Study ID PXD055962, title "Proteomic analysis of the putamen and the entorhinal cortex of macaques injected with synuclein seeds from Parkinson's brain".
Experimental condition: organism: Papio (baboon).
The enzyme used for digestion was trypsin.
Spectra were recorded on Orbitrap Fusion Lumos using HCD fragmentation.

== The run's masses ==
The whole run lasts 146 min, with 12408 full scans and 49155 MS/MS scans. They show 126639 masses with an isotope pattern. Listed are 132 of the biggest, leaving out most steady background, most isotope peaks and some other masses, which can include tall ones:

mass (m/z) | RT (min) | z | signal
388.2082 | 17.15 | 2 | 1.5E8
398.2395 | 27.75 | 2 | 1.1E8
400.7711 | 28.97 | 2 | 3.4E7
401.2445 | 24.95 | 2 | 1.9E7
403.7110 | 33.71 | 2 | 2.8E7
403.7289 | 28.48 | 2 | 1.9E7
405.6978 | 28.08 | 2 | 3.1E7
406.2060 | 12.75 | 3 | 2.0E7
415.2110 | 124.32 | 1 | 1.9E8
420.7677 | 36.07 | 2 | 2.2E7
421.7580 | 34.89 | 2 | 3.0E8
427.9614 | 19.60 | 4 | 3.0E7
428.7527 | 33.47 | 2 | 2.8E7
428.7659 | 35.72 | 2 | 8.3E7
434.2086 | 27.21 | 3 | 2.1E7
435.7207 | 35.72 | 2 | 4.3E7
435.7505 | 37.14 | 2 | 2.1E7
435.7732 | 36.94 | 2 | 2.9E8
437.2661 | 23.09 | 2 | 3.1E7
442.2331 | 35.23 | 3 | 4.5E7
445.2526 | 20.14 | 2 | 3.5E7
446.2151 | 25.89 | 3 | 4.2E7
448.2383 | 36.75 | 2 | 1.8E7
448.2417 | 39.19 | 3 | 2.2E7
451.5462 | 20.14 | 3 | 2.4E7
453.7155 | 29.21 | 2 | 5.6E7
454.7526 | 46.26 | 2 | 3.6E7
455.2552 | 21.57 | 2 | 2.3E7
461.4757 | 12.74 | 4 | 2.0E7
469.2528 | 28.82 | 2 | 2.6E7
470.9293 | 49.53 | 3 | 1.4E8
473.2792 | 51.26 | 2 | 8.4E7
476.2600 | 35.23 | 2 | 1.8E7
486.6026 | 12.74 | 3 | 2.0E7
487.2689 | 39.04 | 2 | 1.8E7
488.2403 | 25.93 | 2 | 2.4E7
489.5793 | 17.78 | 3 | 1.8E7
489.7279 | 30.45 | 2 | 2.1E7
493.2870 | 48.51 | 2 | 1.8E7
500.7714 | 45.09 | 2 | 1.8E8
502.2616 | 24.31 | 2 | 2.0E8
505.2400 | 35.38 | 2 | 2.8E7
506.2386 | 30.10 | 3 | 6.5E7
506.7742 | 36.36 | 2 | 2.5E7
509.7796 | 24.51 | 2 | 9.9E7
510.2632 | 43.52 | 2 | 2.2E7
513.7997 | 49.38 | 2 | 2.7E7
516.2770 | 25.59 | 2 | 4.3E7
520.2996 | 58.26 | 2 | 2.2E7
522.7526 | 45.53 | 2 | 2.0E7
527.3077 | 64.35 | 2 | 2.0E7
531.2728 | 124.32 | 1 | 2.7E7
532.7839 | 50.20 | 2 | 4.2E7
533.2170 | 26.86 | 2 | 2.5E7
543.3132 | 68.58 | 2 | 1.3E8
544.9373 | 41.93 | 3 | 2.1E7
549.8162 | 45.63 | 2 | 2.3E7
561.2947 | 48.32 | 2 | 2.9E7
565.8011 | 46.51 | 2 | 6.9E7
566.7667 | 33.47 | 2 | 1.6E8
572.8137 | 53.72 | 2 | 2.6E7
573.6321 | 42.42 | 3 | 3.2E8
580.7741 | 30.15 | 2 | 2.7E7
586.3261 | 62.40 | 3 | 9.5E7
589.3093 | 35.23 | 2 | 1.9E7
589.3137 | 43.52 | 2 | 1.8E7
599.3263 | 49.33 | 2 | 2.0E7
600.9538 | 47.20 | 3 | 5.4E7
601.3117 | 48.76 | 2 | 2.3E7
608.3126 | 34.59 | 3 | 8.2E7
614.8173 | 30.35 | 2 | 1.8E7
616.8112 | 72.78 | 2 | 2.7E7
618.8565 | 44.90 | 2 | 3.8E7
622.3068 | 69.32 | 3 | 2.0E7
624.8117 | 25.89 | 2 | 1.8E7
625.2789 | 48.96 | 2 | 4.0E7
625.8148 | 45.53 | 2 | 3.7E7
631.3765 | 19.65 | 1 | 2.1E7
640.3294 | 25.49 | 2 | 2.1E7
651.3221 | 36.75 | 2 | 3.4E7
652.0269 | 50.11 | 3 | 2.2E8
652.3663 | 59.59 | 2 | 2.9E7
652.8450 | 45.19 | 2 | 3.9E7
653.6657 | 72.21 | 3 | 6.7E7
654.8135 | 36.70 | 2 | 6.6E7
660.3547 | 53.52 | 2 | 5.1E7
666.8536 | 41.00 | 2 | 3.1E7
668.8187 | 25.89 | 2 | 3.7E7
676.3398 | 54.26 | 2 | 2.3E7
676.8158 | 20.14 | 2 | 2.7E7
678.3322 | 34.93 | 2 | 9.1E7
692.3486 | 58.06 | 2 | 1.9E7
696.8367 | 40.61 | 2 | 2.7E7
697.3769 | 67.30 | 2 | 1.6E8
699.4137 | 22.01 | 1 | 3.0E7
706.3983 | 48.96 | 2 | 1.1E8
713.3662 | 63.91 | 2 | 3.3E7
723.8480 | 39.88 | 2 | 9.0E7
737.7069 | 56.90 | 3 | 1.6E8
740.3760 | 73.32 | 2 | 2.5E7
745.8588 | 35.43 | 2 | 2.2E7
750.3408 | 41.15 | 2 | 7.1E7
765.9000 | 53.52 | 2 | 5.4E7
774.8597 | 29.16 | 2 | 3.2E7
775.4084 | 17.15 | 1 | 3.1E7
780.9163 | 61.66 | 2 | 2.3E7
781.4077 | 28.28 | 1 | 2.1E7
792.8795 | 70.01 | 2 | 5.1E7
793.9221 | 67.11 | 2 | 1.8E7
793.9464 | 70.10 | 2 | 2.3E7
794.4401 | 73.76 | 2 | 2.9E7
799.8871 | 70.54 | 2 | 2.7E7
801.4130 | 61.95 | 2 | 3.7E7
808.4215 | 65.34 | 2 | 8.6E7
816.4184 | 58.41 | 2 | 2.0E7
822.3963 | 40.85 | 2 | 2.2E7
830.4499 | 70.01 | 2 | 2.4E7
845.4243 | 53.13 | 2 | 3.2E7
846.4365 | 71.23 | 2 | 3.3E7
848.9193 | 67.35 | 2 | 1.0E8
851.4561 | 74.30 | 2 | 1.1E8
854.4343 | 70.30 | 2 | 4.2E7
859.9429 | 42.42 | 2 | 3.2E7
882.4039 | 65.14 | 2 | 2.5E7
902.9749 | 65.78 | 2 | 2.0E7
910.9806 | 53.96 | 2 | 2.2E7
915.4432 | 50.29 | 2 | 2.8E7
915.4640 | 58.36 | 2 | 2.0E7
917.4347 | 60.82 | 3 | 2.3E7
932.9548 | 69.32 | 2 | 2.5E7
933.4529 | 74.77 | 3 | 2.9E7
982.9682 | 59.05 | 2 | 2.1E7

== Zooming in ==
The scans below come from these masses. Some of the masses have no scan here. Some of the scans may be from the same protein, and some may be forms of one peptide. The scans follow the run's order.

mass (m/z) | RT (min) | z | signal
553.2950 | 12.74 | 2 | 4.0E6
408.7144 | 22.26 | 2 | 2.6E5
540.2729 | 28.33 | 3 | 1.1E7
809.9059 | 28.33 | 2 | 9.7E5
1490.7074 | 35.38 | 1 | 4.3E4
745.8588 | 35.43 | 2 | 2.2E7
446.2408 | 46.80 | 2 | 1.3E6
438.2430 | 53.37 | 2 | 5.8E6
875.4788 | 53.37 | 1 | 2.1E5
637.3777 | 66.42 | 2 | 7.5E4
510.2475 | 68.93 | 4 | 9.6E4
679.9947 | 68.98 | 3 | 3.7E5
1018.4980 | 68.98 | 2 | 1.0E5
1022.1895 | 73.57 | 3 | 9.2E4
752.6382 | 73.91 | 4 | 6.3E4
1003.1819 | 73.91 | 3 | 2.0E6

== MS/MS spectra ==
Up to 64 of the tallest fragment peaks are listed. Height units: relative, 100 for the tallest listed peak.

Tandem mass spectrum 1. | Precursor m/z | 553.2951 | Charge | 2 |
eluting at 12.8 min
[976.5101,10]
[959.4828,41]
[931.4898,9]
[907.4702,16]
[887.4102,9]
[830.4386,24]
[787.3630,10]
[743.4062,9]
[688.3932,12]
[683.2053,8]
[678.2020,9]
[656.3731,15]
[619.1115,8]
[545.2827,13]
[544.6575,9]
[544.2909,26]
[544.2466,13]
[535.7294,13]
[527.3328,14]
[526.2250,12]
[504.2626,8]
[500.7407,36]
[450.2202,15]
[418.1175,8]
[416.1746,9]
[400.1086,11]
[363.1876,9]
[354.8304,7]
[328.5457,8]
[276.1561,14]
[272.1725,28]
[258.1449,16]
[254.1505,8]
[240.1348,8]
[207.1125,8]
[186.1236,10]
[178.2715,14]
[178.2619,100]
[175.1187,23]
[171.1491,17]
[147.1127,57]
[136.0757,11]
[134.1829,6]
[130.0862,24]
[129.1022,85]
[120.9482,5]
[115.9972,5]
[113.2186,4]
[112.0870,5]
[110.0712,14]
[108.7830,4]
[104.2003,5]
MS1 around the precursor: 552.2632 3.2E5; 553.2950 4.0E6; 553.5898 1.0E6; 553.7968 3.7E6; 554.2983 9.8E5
Sequence: RATVVESSEK (prob. 99%)
Ion assignments: 112.0870 (imm R-NH3), 129.1022 (y1-H2O), 130.0862 (y1-NH3), 147.1127 (y1), 258.1449 (y2-H2O), 276.1561 (y2), 363.1876 (y3), 450.2202 (y4), 527.3328 (b5), 544.2909 (p-H2O^2+), 656.3731 (b6), 743.4062 (b7), 830.4386 (b8), 931.4898 (a9), 959.4828 (b9)

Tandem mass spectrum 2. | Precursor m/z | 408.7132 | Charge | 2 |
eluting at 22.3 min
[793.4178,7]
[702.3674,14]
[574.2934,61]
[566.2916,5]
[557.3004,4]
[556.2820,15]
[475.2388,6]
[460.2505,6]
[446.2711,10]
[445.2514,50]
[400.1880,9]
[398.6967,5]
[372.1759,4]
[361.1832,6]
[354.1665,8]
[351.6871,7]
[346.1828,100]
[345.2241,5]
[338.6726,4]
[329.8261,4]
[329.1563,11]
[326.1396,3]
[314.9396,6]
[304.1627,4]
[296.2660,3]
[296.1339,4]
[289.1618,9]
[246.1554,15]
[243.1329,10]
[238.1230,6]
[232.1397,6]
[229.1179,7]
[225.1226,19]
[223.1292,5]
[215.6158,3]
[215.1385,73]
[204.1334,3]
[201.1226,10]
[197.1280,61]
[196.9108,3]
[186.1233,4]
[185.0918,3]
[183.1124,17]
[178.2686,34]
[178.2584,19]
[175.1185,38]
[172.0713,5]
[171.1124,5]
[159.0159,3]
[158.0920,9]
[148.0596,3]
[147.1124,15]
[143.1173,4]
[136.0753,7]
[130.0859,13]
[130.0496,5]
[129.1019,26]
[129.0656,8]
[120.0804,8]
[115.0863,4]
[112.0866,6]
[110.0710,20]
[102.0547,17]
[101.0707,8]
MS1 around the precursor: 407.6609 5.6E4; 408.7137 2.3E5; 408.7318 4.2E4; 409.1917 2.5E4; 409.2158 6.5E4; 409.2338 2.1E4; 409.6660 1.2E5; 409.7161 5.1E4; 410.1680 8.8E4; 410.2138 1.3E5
Sequence: EIEVGGGR (prob. 95%)
Ion assignments: 102.0547 (a1), 112.0866 (imm R-NH3), 158.0920 (y1-NH3), 172.0713 (int GGG), 175.1185 (y1), 201.1226 (int EV-CO), 215.1385 (a2), 223.1292 (y5^2+), 225.1226 (b2-H2O), 229.1179 (int EV), 232.1397 (y2), 243.1329 (b2), 289.1618 (y3), 329.1563 (y4-NH3), 346.1828 (y4), 354.1665 (b3-H2O), 372.1759 (b3), 445.2514 (y5), 556.2820 (y6-H2O), 574.2934 (y6)

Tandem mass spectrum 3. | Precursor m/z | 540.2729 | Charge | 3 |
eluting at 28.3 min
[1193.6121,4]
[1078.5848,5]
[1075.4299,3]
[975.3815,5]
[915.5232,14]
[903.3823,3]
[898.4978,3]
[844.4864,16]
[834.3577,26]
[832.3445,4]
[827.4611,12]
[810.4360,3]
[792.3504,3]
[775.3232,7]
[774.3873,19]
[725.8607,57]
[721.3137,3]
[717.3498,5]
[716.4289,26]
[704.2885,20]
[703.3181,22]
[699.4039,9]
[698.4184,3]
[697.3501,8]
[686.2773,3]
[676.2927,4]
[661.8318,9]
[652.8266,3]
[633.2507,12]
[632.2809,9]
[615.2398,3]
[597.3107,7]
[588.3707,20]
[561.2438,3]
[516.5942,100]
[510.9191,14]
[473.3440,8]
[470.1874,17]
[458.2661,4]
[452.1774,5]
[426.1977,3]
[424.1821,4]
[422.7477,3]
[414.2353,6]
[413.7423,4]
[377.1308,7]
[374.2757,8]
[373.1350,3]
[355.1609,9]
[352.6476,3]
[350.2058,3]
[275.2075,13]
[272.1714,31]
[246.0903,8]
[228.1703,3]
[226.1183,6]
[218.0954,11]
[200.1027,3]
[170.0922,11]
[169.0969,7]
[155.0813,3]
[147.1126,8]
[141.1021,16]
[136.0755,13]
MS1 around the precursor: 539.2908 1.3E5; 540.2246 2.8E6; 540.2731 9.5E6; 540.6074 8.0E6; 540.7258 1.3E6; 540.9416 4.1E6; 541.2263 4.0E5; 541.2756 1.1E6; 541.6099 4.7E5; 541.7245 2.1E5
Sequence: APGAEDYAQQDVVKK (prob. 99%)
Ion assignments: 136.0755 (imm Y), 141.1021 (a2), 147.1126 (y1), 155.0813 (int PG), 169.0969 (b2), 200.1027 (int AQ), 226.1183 (b3), 228.1703 (int VK), 275.2075 (y2), 350.2058 (y6-NH3^2+), 355.1609 (int PGAE), 373.1350 (int GAED), 374.2757 (y3), 413.7423 (y7-H2O^2+), 414.2353 (y7-NH3^2+), 422.7477 (y7^2+), 426.1977 (b5), 458.2661 (y8^2+), 470.1874 (int PGAED), 473.3440 (y4), 516.5942 (y14^3+), 588.3707 (y5), 597.3107 (y10^2+), 633.2507 (int PGAEDY), 652.8266 (y11-H2O^2+), 661.8318 (y11^2+), 676.2927 (a7), 686.2773 (b7-H2O), 697.3501 (y12^2+), 698.4184 (y6-H2O), 699.4039 (y6-NH3), 704.2885 (b7), 716.4289 (y6), 717.3498 (y13-NH3^2+), 725.8607 (y13^2+), 774.3873 (y14^2+), 775.3232 (b8), 827.4611 (y7-NH3), 844.4864 (y7), 898.4978 (y8-NH3), 903.3823 (b9), 915.5232 (y8), 1078.5848 (y9), 1193.6121 (y10)

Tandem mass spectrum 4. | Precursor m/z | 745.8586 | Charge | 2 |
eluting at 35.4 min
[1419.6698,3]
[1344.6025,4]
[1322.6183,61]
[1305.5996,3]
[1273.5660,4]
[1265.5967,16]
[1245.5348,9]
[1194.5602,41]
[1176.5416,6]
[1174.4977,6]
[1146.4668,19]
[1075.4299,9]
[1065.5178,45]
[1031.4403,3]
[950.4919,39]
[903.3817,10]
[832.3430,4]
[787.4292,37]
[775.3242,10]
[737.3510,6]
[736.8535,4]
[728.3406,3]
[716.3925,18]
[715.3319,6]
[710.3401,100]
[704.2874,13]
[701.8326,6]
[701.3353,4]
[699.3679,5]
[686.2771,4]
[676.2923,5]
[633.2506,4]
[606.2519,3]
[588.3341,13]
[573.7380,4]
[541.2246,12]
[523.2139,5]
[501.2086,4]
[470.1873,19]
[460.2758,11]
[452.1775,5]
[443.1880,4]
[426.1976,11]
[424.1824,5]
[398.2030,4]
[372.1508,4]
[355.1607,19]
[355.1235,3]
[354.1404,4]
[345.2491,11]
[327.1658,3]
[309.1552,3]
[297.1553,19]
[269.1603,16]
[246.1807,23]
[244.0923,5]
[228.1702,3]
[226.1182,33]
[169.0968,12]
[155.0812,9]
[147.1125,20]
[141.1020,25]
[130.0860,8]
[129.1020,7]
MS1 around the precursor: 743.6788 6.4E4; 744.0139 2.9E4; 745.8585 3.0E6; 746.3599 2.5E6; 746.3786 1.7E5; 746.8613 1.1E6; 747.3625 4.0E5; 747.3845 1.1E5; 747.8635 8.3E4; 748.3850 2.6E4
Against scan 3, this peptide measures about 128.09 Da lighter. Recurring here: that scan's b2, b3, b5, b7, b8, b9 and y1. Shifted by that mass: scan 3's y3 to 246.1807 (y2 here), y4 to 345.2491 (y3 here), y5 to 460.2758 (y4 here), y6 to 588.3341 (y5 here), y7 to 716.3925 (y6 here).
Sequence: APGAEDYAQQDVVK (prob. 99%)
Ion assignments: 129.1020 (y1-H2O), 130.0860 (y1-NH3), 141.1020 (a2), 147.1125 (y1), 155.0812 (int PG), 169.0968 (b2), 226.1182 (b3), 228.1702 (y2-H2O), 244.0923 (int QD), 246.1807 (y2), 269.1603 (a4), 297.1553 (b4), 345.2491 (y3), 355.1607 (int PGAE), 372.1508 (int QQD), 398.2030 (a5), 426.1976 (b5), 443.1880 (int AQQD), 460.2758 (y4), 470.1873 (int PGAED), 523.2139 (b6-H2O), 541.2246 (b6), 588.3341 (y5), 633.2506 (int PGAEDY), 676.2923 (a7), 686.2771 (b7-H2O), 699.3679 (y6-NH3), 701.3353 (y13-H2O^2+), 701.8326 (y13-NH3^2+), 704.2874 (b7), 710.3401 (y13^2+), 716.3925 (y6), 736.8535 (p-H2O^2+), 737.3510 (p-NH3^2+), 775.3242 (b8), 787.4292 (y7), 903.3817 (b9), 950.4919 (y8), 1031.4403 (b10), 1065.5178 (y9), 1146.4668 (b11), 1176.5416 (y10-H2O), 1194.5602 (y10), 1245.5348 (b12), 1265.5967 (y11), 1305.5996 (y12-NH3), 1322.6183 (y12), 1344.6025 (b13), 1419.6698 (y13)

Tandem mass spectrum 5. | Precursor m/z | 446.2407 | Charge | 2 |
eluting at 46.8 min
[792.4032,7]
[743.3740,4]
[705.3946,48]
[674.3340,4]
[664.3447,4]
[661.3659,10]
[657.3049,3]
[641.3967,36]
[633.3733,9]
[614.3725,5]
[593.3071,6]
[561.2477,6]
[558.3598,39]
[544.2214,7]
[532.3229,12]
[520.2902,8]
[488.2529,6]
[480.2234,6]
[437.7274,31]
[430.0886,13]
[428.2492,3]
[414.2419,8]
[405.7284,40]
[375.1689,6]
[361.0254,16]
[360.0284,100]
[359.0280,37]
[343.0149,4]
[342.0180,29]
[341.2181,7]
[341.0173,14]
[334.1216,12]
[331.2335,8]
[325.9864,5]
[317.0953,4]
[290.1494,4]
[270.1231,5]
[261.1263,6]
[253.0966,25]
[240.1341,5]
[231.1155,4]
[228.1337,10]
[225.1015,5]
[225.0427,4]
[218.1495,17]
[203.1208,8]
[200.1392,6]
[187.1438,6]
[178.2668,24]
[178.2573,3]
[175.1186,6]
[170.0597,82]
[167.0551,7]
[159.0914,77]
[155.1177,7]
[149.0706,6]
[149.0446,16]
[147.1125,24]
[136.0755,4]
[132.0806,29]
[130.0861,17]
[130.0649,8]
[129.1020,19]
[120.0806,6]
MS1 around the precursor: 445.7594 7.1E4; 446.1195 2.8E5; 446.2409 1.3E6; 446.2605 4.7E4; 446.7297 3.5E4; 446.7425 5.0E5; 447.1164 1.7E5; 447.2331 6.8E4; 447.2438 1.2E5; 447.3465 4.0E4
Sequence: WM[Oxidation]LNLAK (prob. 99%)
Ion assignments: 129.1020 (y1-H2O), 130.0861 (y1-NH3), 147.1125 (y1), 159.0914 (imm W), 200.1392 (y2-H2O), 218.1495 (y2), 270.1231 (b2-CH4SO), 331.2335 (y3), 334.1216 (b2), 341.2181 (int LNL), 375.1689 (int M[Oxidation]LN), 414.2419 (p-CH4SO^2+), 428.2492 (y4-NH3), 437.7274 (p-NH3^2+), 488.2529 (int M[Oxidation]LNL), 544.2214 (b4-NH3), 558.3598 (y5), 561.2477 (b4), 641.3967 (y6-CH4SO), 657.3049 (b5-NH3), 674.3340 (b5), 705.3946 (y6)

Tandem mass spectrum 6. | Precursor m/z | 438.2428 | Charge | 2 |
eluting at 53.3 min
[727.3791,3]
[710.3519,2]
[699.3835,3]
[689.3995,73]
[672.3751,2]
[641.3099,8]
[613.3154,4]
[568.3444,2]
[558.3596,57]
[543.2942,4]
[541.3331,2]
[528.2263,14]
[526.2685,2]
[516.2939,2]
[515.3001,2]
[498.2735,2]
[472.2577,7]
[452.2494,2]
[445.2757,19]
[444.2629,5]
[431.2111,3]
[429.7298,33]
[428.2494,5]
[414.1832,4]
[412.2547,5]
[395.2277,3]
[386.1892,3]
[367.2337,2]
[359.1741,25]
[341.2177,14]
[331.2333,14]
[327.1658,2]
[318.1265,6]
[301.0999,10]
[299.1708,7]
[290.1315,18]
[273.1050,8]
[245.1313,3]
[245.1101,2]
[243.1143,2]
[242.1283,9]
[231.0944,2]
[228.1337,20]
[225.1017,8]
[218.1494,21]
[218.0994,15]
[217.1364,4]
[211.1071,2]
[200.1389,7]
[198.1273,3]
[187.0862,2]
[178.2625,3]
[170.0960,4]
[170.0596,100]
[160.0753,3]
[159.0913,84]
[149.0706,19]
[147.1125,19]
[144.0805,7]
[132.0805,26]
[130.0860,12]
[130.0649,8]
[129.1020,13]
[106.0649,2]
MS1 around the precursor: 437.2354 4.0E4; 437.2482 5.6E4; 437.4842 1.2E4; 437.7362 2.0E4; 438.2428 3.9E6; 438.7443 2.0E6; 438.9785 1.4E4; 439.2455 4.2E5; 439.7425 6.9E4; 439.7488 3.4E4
Compared with scan 5, the neutral mass is about 16.00 Da lighter. Recurring here: that scan's y1, y2, y3 and y5. Moved by the same mass: that scan's b2 to 318.1265, y6 to 689.3995.
Sequence: WMLNLAK (prob. 99%)
Ion assignments: 129.1020 (y1-H2O), 130.0860 (y1-NH3), 147.1125 (y1), 159.0913 (imm W), 200.1389 (y2-H2O), 217.1364 (int ML-CO), 218.1494 (y2), 228.1337 (int LN), 245.1313 (int ML), 290.1315 (a2), 299.1708 (int NLA), 318.1265 (b2), 331.2333 (y3), 341.2177 (int LNL), 359.1741 (int MLN), 412.2547 (int LNLA), 428.2494 (y4-NH3), 429.7298 (p-NH3^2+), 431.2111 (b3), 445.2757 (y4), 472.2577 (int MLNL), 528.2263 (b4-NH3), 541.3331 (y5-NH3), 558.3596 (y5), 641.3099 (b5-NH3), 672.3751 (y6-NH3), 689.3995 (y6)

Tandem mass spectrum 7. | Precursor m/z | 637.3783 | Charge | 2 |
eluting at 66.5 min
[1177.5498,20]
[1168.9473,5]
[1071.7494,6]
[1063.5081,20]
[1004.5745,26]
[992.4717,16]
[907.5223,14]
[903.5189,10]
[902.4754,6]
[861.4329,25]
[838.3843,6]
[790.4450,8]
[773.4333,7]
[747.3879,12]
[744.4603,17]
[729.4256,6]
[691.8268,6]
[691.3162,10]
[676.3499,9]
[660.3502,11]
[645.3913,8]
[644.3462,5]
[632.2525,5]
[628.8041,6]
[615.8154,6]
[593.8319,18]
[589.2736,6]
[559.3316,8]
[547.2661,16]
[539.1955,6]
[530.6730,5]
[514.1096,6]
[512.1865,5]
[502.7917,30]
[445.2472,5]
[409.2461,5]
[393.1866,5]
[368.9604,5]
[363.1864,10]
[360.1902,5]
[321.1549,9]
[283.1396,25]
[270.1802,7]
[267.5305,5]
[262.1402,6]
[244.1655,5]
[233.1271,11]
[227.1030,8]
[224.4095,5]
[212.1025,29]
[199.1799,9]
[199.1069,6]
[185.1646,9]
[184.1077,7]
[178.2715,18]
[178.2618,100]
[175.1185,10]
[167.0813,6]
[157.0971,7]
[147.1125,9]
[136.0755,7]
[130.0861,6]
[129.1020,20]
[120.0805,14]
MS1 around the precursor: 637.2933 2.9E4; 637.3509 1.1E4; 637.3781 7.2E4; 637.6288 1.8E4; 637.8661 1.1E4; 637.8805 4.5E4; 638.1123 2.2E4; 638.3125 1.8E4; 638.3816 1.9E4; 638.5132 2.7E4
Sequence: GVLPYVGNLITK (prob. 99%)
Ion assignments: 129.1020 (a2), 130.0861 (y1-NH3), 136.0755 (imm Y), 147.1125 (y1), 157.0971 (b2), 270.1802 (b3), 360.1902 (int PYV), 502.7917 (y9^2+), 559.3316 (y10^2+), 645.3913 (y6), 744.4603 (y7), 907.5223 (y8), 1004.5745 (y9)

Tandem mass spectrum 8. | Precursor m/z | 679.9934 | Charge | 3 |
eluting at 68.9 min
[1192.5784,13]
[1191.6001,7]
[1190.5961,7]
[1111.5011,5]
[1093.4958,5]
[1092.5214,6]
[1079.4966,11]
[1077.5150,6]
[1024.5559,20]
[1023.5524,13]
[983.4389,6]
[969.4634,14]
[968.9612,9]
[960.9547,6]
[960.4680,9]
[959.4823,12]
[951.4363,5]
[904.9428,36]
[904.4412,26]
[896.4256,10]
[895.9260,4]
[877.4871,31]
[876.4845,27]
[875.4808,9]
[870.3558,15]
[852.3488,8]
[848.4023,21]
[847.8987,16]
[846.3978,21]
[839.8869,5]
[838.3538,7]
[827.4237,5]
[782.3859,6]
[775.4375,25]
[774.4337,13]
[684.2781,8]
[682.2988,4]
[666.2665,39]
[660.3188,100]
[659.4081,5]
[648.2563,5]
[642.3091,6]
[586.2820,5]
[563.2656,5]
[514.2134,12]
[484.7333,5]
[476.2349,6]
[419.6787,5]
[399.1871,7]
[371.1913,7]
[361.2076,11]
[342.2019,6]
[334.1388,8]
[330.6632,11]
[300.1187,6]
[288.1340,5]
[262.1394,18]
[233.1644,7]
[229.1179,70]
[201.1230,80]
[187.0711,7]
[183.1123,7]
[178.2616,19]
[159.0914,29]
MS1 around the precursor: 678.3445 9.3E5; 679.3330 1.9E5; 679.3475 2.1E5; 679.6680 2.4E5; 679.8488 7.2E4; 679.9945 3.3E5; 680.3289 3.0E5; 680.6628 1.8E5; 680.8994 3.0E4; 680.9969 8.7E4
Sequence: VELSEQQLQLWPSDVDK and an aluminium ion in place of three protons (+23.958 Da), position not fixed by the fragments (prob. 90%)
Ion assignments: 159.0914 (imm W), 201.1230 (a2), 229.1179 (b2), 262.1394 (y2), 300.1187 (int PSD), 330.6632 (y6^2+), 342.2019 (b3), 361.2076 (y3), 399.1871 (int PSDV), 476.2349 (y4), 514.2134 (int PSDVD), 563.2656 (y5), 642.3091 (y6-H2O), 660.3188 (y6), 838.3538 (b7), 839.8869 (y14-H2O^2+), 846.3978 (y7), 896.4256 (y15-H2O^2+), 951.4363 (b8), 959.4823 (y8), 960.9547 (y16-H2O^2+), 1079.4966 (b9), 1192.5784 (b10)

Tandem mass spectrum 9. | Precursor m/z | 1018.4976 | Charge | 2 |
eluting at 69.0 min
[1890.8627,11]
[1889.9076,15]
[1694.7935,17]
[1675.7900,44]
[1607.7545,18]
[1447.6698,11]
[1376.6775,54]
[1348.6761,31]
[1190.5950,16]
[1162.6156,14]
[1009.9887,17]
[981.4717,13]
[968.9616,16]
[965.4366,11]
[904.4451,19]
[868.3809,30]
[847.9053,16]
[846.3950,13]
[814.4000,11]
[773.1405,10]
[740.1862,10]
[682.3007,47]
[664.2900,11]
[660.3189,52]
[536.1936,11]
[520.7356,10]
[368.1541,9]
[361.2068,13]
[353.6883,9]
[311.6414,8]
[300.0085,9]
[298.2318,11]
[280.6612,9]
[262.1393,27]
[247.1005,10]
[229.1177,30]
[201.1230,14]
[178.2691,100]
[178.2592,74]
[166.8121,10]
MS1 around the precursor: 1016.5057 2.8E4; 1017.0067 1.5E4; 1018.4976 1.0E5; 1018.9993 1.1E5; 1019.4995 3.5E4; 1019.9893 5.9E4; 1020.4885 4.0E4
Sequence: none found

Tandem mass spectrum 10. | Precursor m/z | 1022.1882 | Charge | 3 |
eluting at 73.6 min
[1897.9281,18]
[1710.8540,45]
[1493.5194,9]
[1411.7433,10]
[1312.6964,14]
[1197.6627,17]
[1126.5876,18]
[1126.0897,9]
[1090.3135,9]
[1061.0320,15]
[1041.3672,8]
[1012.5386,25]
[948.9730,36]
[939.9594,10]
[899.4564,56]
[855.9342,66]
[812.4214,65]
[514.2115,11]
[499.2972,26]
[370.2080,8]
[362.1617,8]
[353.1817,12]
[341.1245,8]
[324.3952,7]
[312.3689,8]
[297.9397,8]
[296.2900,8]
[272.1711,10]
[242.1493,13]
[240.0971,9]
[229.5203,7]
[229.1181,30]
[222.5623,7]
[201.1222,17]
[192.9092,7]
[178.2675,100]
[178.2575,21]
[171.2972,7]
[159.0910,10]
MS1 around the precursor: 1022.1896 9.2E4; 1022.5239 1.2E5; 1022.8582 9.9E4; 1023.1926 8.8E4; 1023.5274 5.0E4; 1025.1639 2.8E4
Sequence: VELSEQQLQLWPSDVDK[Carbamidomethyl]LSPTDNLPR (prob. 40%)
Ion assignments: 159.0910 (imm W), 201.1222 (a2), 229.1181 (b2), 242.1493 (int QL), 272.1711 (y2), 370.2080 (int QQL), 499.2972 (y4), 514.2115 (int PSDVD), 812.4214 (y7), 855.9342 (y15^2+), 899.4564 (y8), 939.9594 (y16-H2O^2+), 948.9730 (y16^2+), 1012.5386 (y9), 1061.0320 (y18-NH3^2+), 1126.0897 (y19^2+), 1126.5876 (y19^2+ iso1), 1197.6627 (y10), 1312.6964 (y11), 1411.7433 (y12), 1710.8540 (y15)

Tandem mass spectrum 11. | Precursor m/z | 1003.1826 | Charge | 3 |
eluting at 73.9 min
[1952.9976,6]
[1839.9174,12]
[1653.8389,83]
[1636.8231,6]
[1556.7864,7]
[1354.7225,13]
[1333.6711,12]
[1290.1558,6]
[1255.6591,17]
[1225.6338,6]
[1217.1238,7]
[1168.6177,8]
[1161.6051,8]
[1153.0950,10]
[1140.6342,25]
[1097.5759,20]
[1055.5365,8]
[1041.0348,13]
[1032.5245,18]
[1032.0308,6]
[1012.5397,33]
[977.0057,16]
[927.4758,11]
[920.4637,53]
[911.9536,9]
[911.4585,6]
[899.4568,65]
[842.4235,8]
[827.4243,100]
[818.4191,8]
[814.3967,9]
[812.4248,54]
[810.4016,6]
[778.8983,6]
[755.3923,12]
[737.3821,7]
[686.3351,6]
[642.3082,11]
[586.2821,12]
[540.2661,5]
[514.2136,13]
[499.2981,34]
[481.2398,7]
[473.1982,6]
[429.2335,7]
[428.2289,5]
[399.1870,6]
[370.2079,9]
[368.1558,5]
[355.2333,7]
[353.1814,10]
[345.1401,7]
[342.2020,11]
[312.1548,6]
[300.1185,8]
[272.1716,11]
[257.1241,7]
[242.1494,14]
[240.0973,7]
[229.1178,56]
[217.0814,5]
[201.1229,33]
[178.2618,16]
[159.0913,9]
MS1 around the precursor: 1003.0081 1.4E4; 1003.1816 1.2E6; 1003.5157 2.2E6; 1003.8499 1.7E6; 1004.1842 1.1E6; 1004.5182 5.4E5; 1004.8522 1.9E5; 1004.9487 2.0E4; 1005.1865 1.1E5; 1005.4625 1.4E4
Sequence: VELSEQQLQLWPSDVDKLSPTDNLPR (prob. 99%)
Ion assignments: 159.0913 (imm W), 201.1229 (a2), 217.0814 (int SE), 229.1178 (b2), 242.1494 (int QL), 257.1241 (int QQ), 272.1716 (y2), 300.1185 (int PSD), 342.2020 (b3), 345.1401 (int SEQ), 355.2333 (int LQL), 370.2079 (int QQL), 399.1870 (int PSDV), 428.2289 (int QLW), 429.2335 (b4), 473.1982 (int SEQQ), 499.2981 (y4), 514.2136 (int PSDVD), 540.2661 (b5-H2O), 642.3082 (int PSDVDK), 686.3351 (b6), 778.8983 (y14^2+), 812.4248 (y7), 814.3967 (b7), 818.4191 (y15-H2O^2+), 827.4243 (y15^2+), 899.4568 (y8), 911.4585 (y16-H2O^2+), 911.9536 (y16-NH3^2+), 920.4637 (y16^2+), 927.4758 (b8), 977.0057 (y17^2+), 1012.5397 (y9), 1032.0308 (y18-H2O^2+), 1032.5245 (y18-NH3^2+), 1041.0348 (y18^2+), 1055.5365 (b9), 1097.5759 (y19^2+), 1140.6342 (y10), 1153.0950 (y20-NH3^2+), 1161.6051 (y20^2+), 1168.6177 (b10), 1217.1238 (y21-NH3^2+), 1225.6338 (y21^2+), 1255.6591 (y11), 1290.1558 (y22^2+), 1333.6711 (y23^2+), 1556.7864 (y14), 1636.8231 (y15-NH3), 1839.9174 (y16), 1952.9976 (y17)

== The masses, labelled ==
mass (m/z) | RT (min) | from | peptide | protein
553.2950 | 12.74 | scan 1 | RATVVESSEK | YWHAG
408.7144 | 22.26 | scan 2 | EIEVGGGR | 40S ribosomal protein S7 (A0A096N4U1)
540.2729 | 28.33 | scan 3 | APGAEDYAQQDVVKK | CNP
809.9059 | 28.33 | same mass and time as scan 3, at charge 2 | APGAEDYAQQDVVKK | CNP
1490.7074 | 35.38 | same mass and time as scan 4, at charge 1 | APGAEDYAQQDVVK | CNP
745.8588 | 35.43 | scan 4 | APGAEDYAQQDVVK | CNP
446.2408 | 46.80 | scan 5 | WM[Oxidation]LNLAK | CNP
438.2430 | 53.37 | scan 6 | WMLNLAK | CNP
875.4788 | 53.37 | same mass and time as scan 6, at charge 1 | WMLNLAK | CNP
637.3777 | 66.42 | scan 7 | GVLPYVGNLITK | UBR4
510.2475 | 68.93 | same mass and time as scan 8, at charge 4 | VELSEQQLQLWPSDVDK with an aluminium ion in place of three protons (+23.958 Da) (unlocalised) | CNP
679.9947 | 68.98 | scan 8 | VELSEQQLQLWPSDVDK with an aluminium ion in place of three protons (+23.958 Da) (unlocalised) | CNP
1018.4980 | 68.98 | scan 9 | unknown | -
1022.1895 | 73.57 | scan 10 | VELSEQQLQLWPSDVDK[Carbamidomethyl]LSPTDNLPR (only a guess) | CNP, if the peptide is right
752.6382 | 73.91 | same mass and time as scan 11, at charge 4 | VELSEQQLQLWPSDVDKLSPTDNLPR | CNP
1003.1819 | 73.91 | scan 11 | VELSEQQLQLWPSDVDKLSPTDNLPR | CNP

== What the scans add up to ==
- Scans 3, 4, 5, 6, 8 and 11: 5 peptides of 2',3'-cyclic-nucleotide 3'-phosphodiesterase (CNP, A0A096P5R1, Papio anubis). These scans cover residues 262-276, 300-325 and 380-386 of its 421 residues. Scan 10 may belong here too.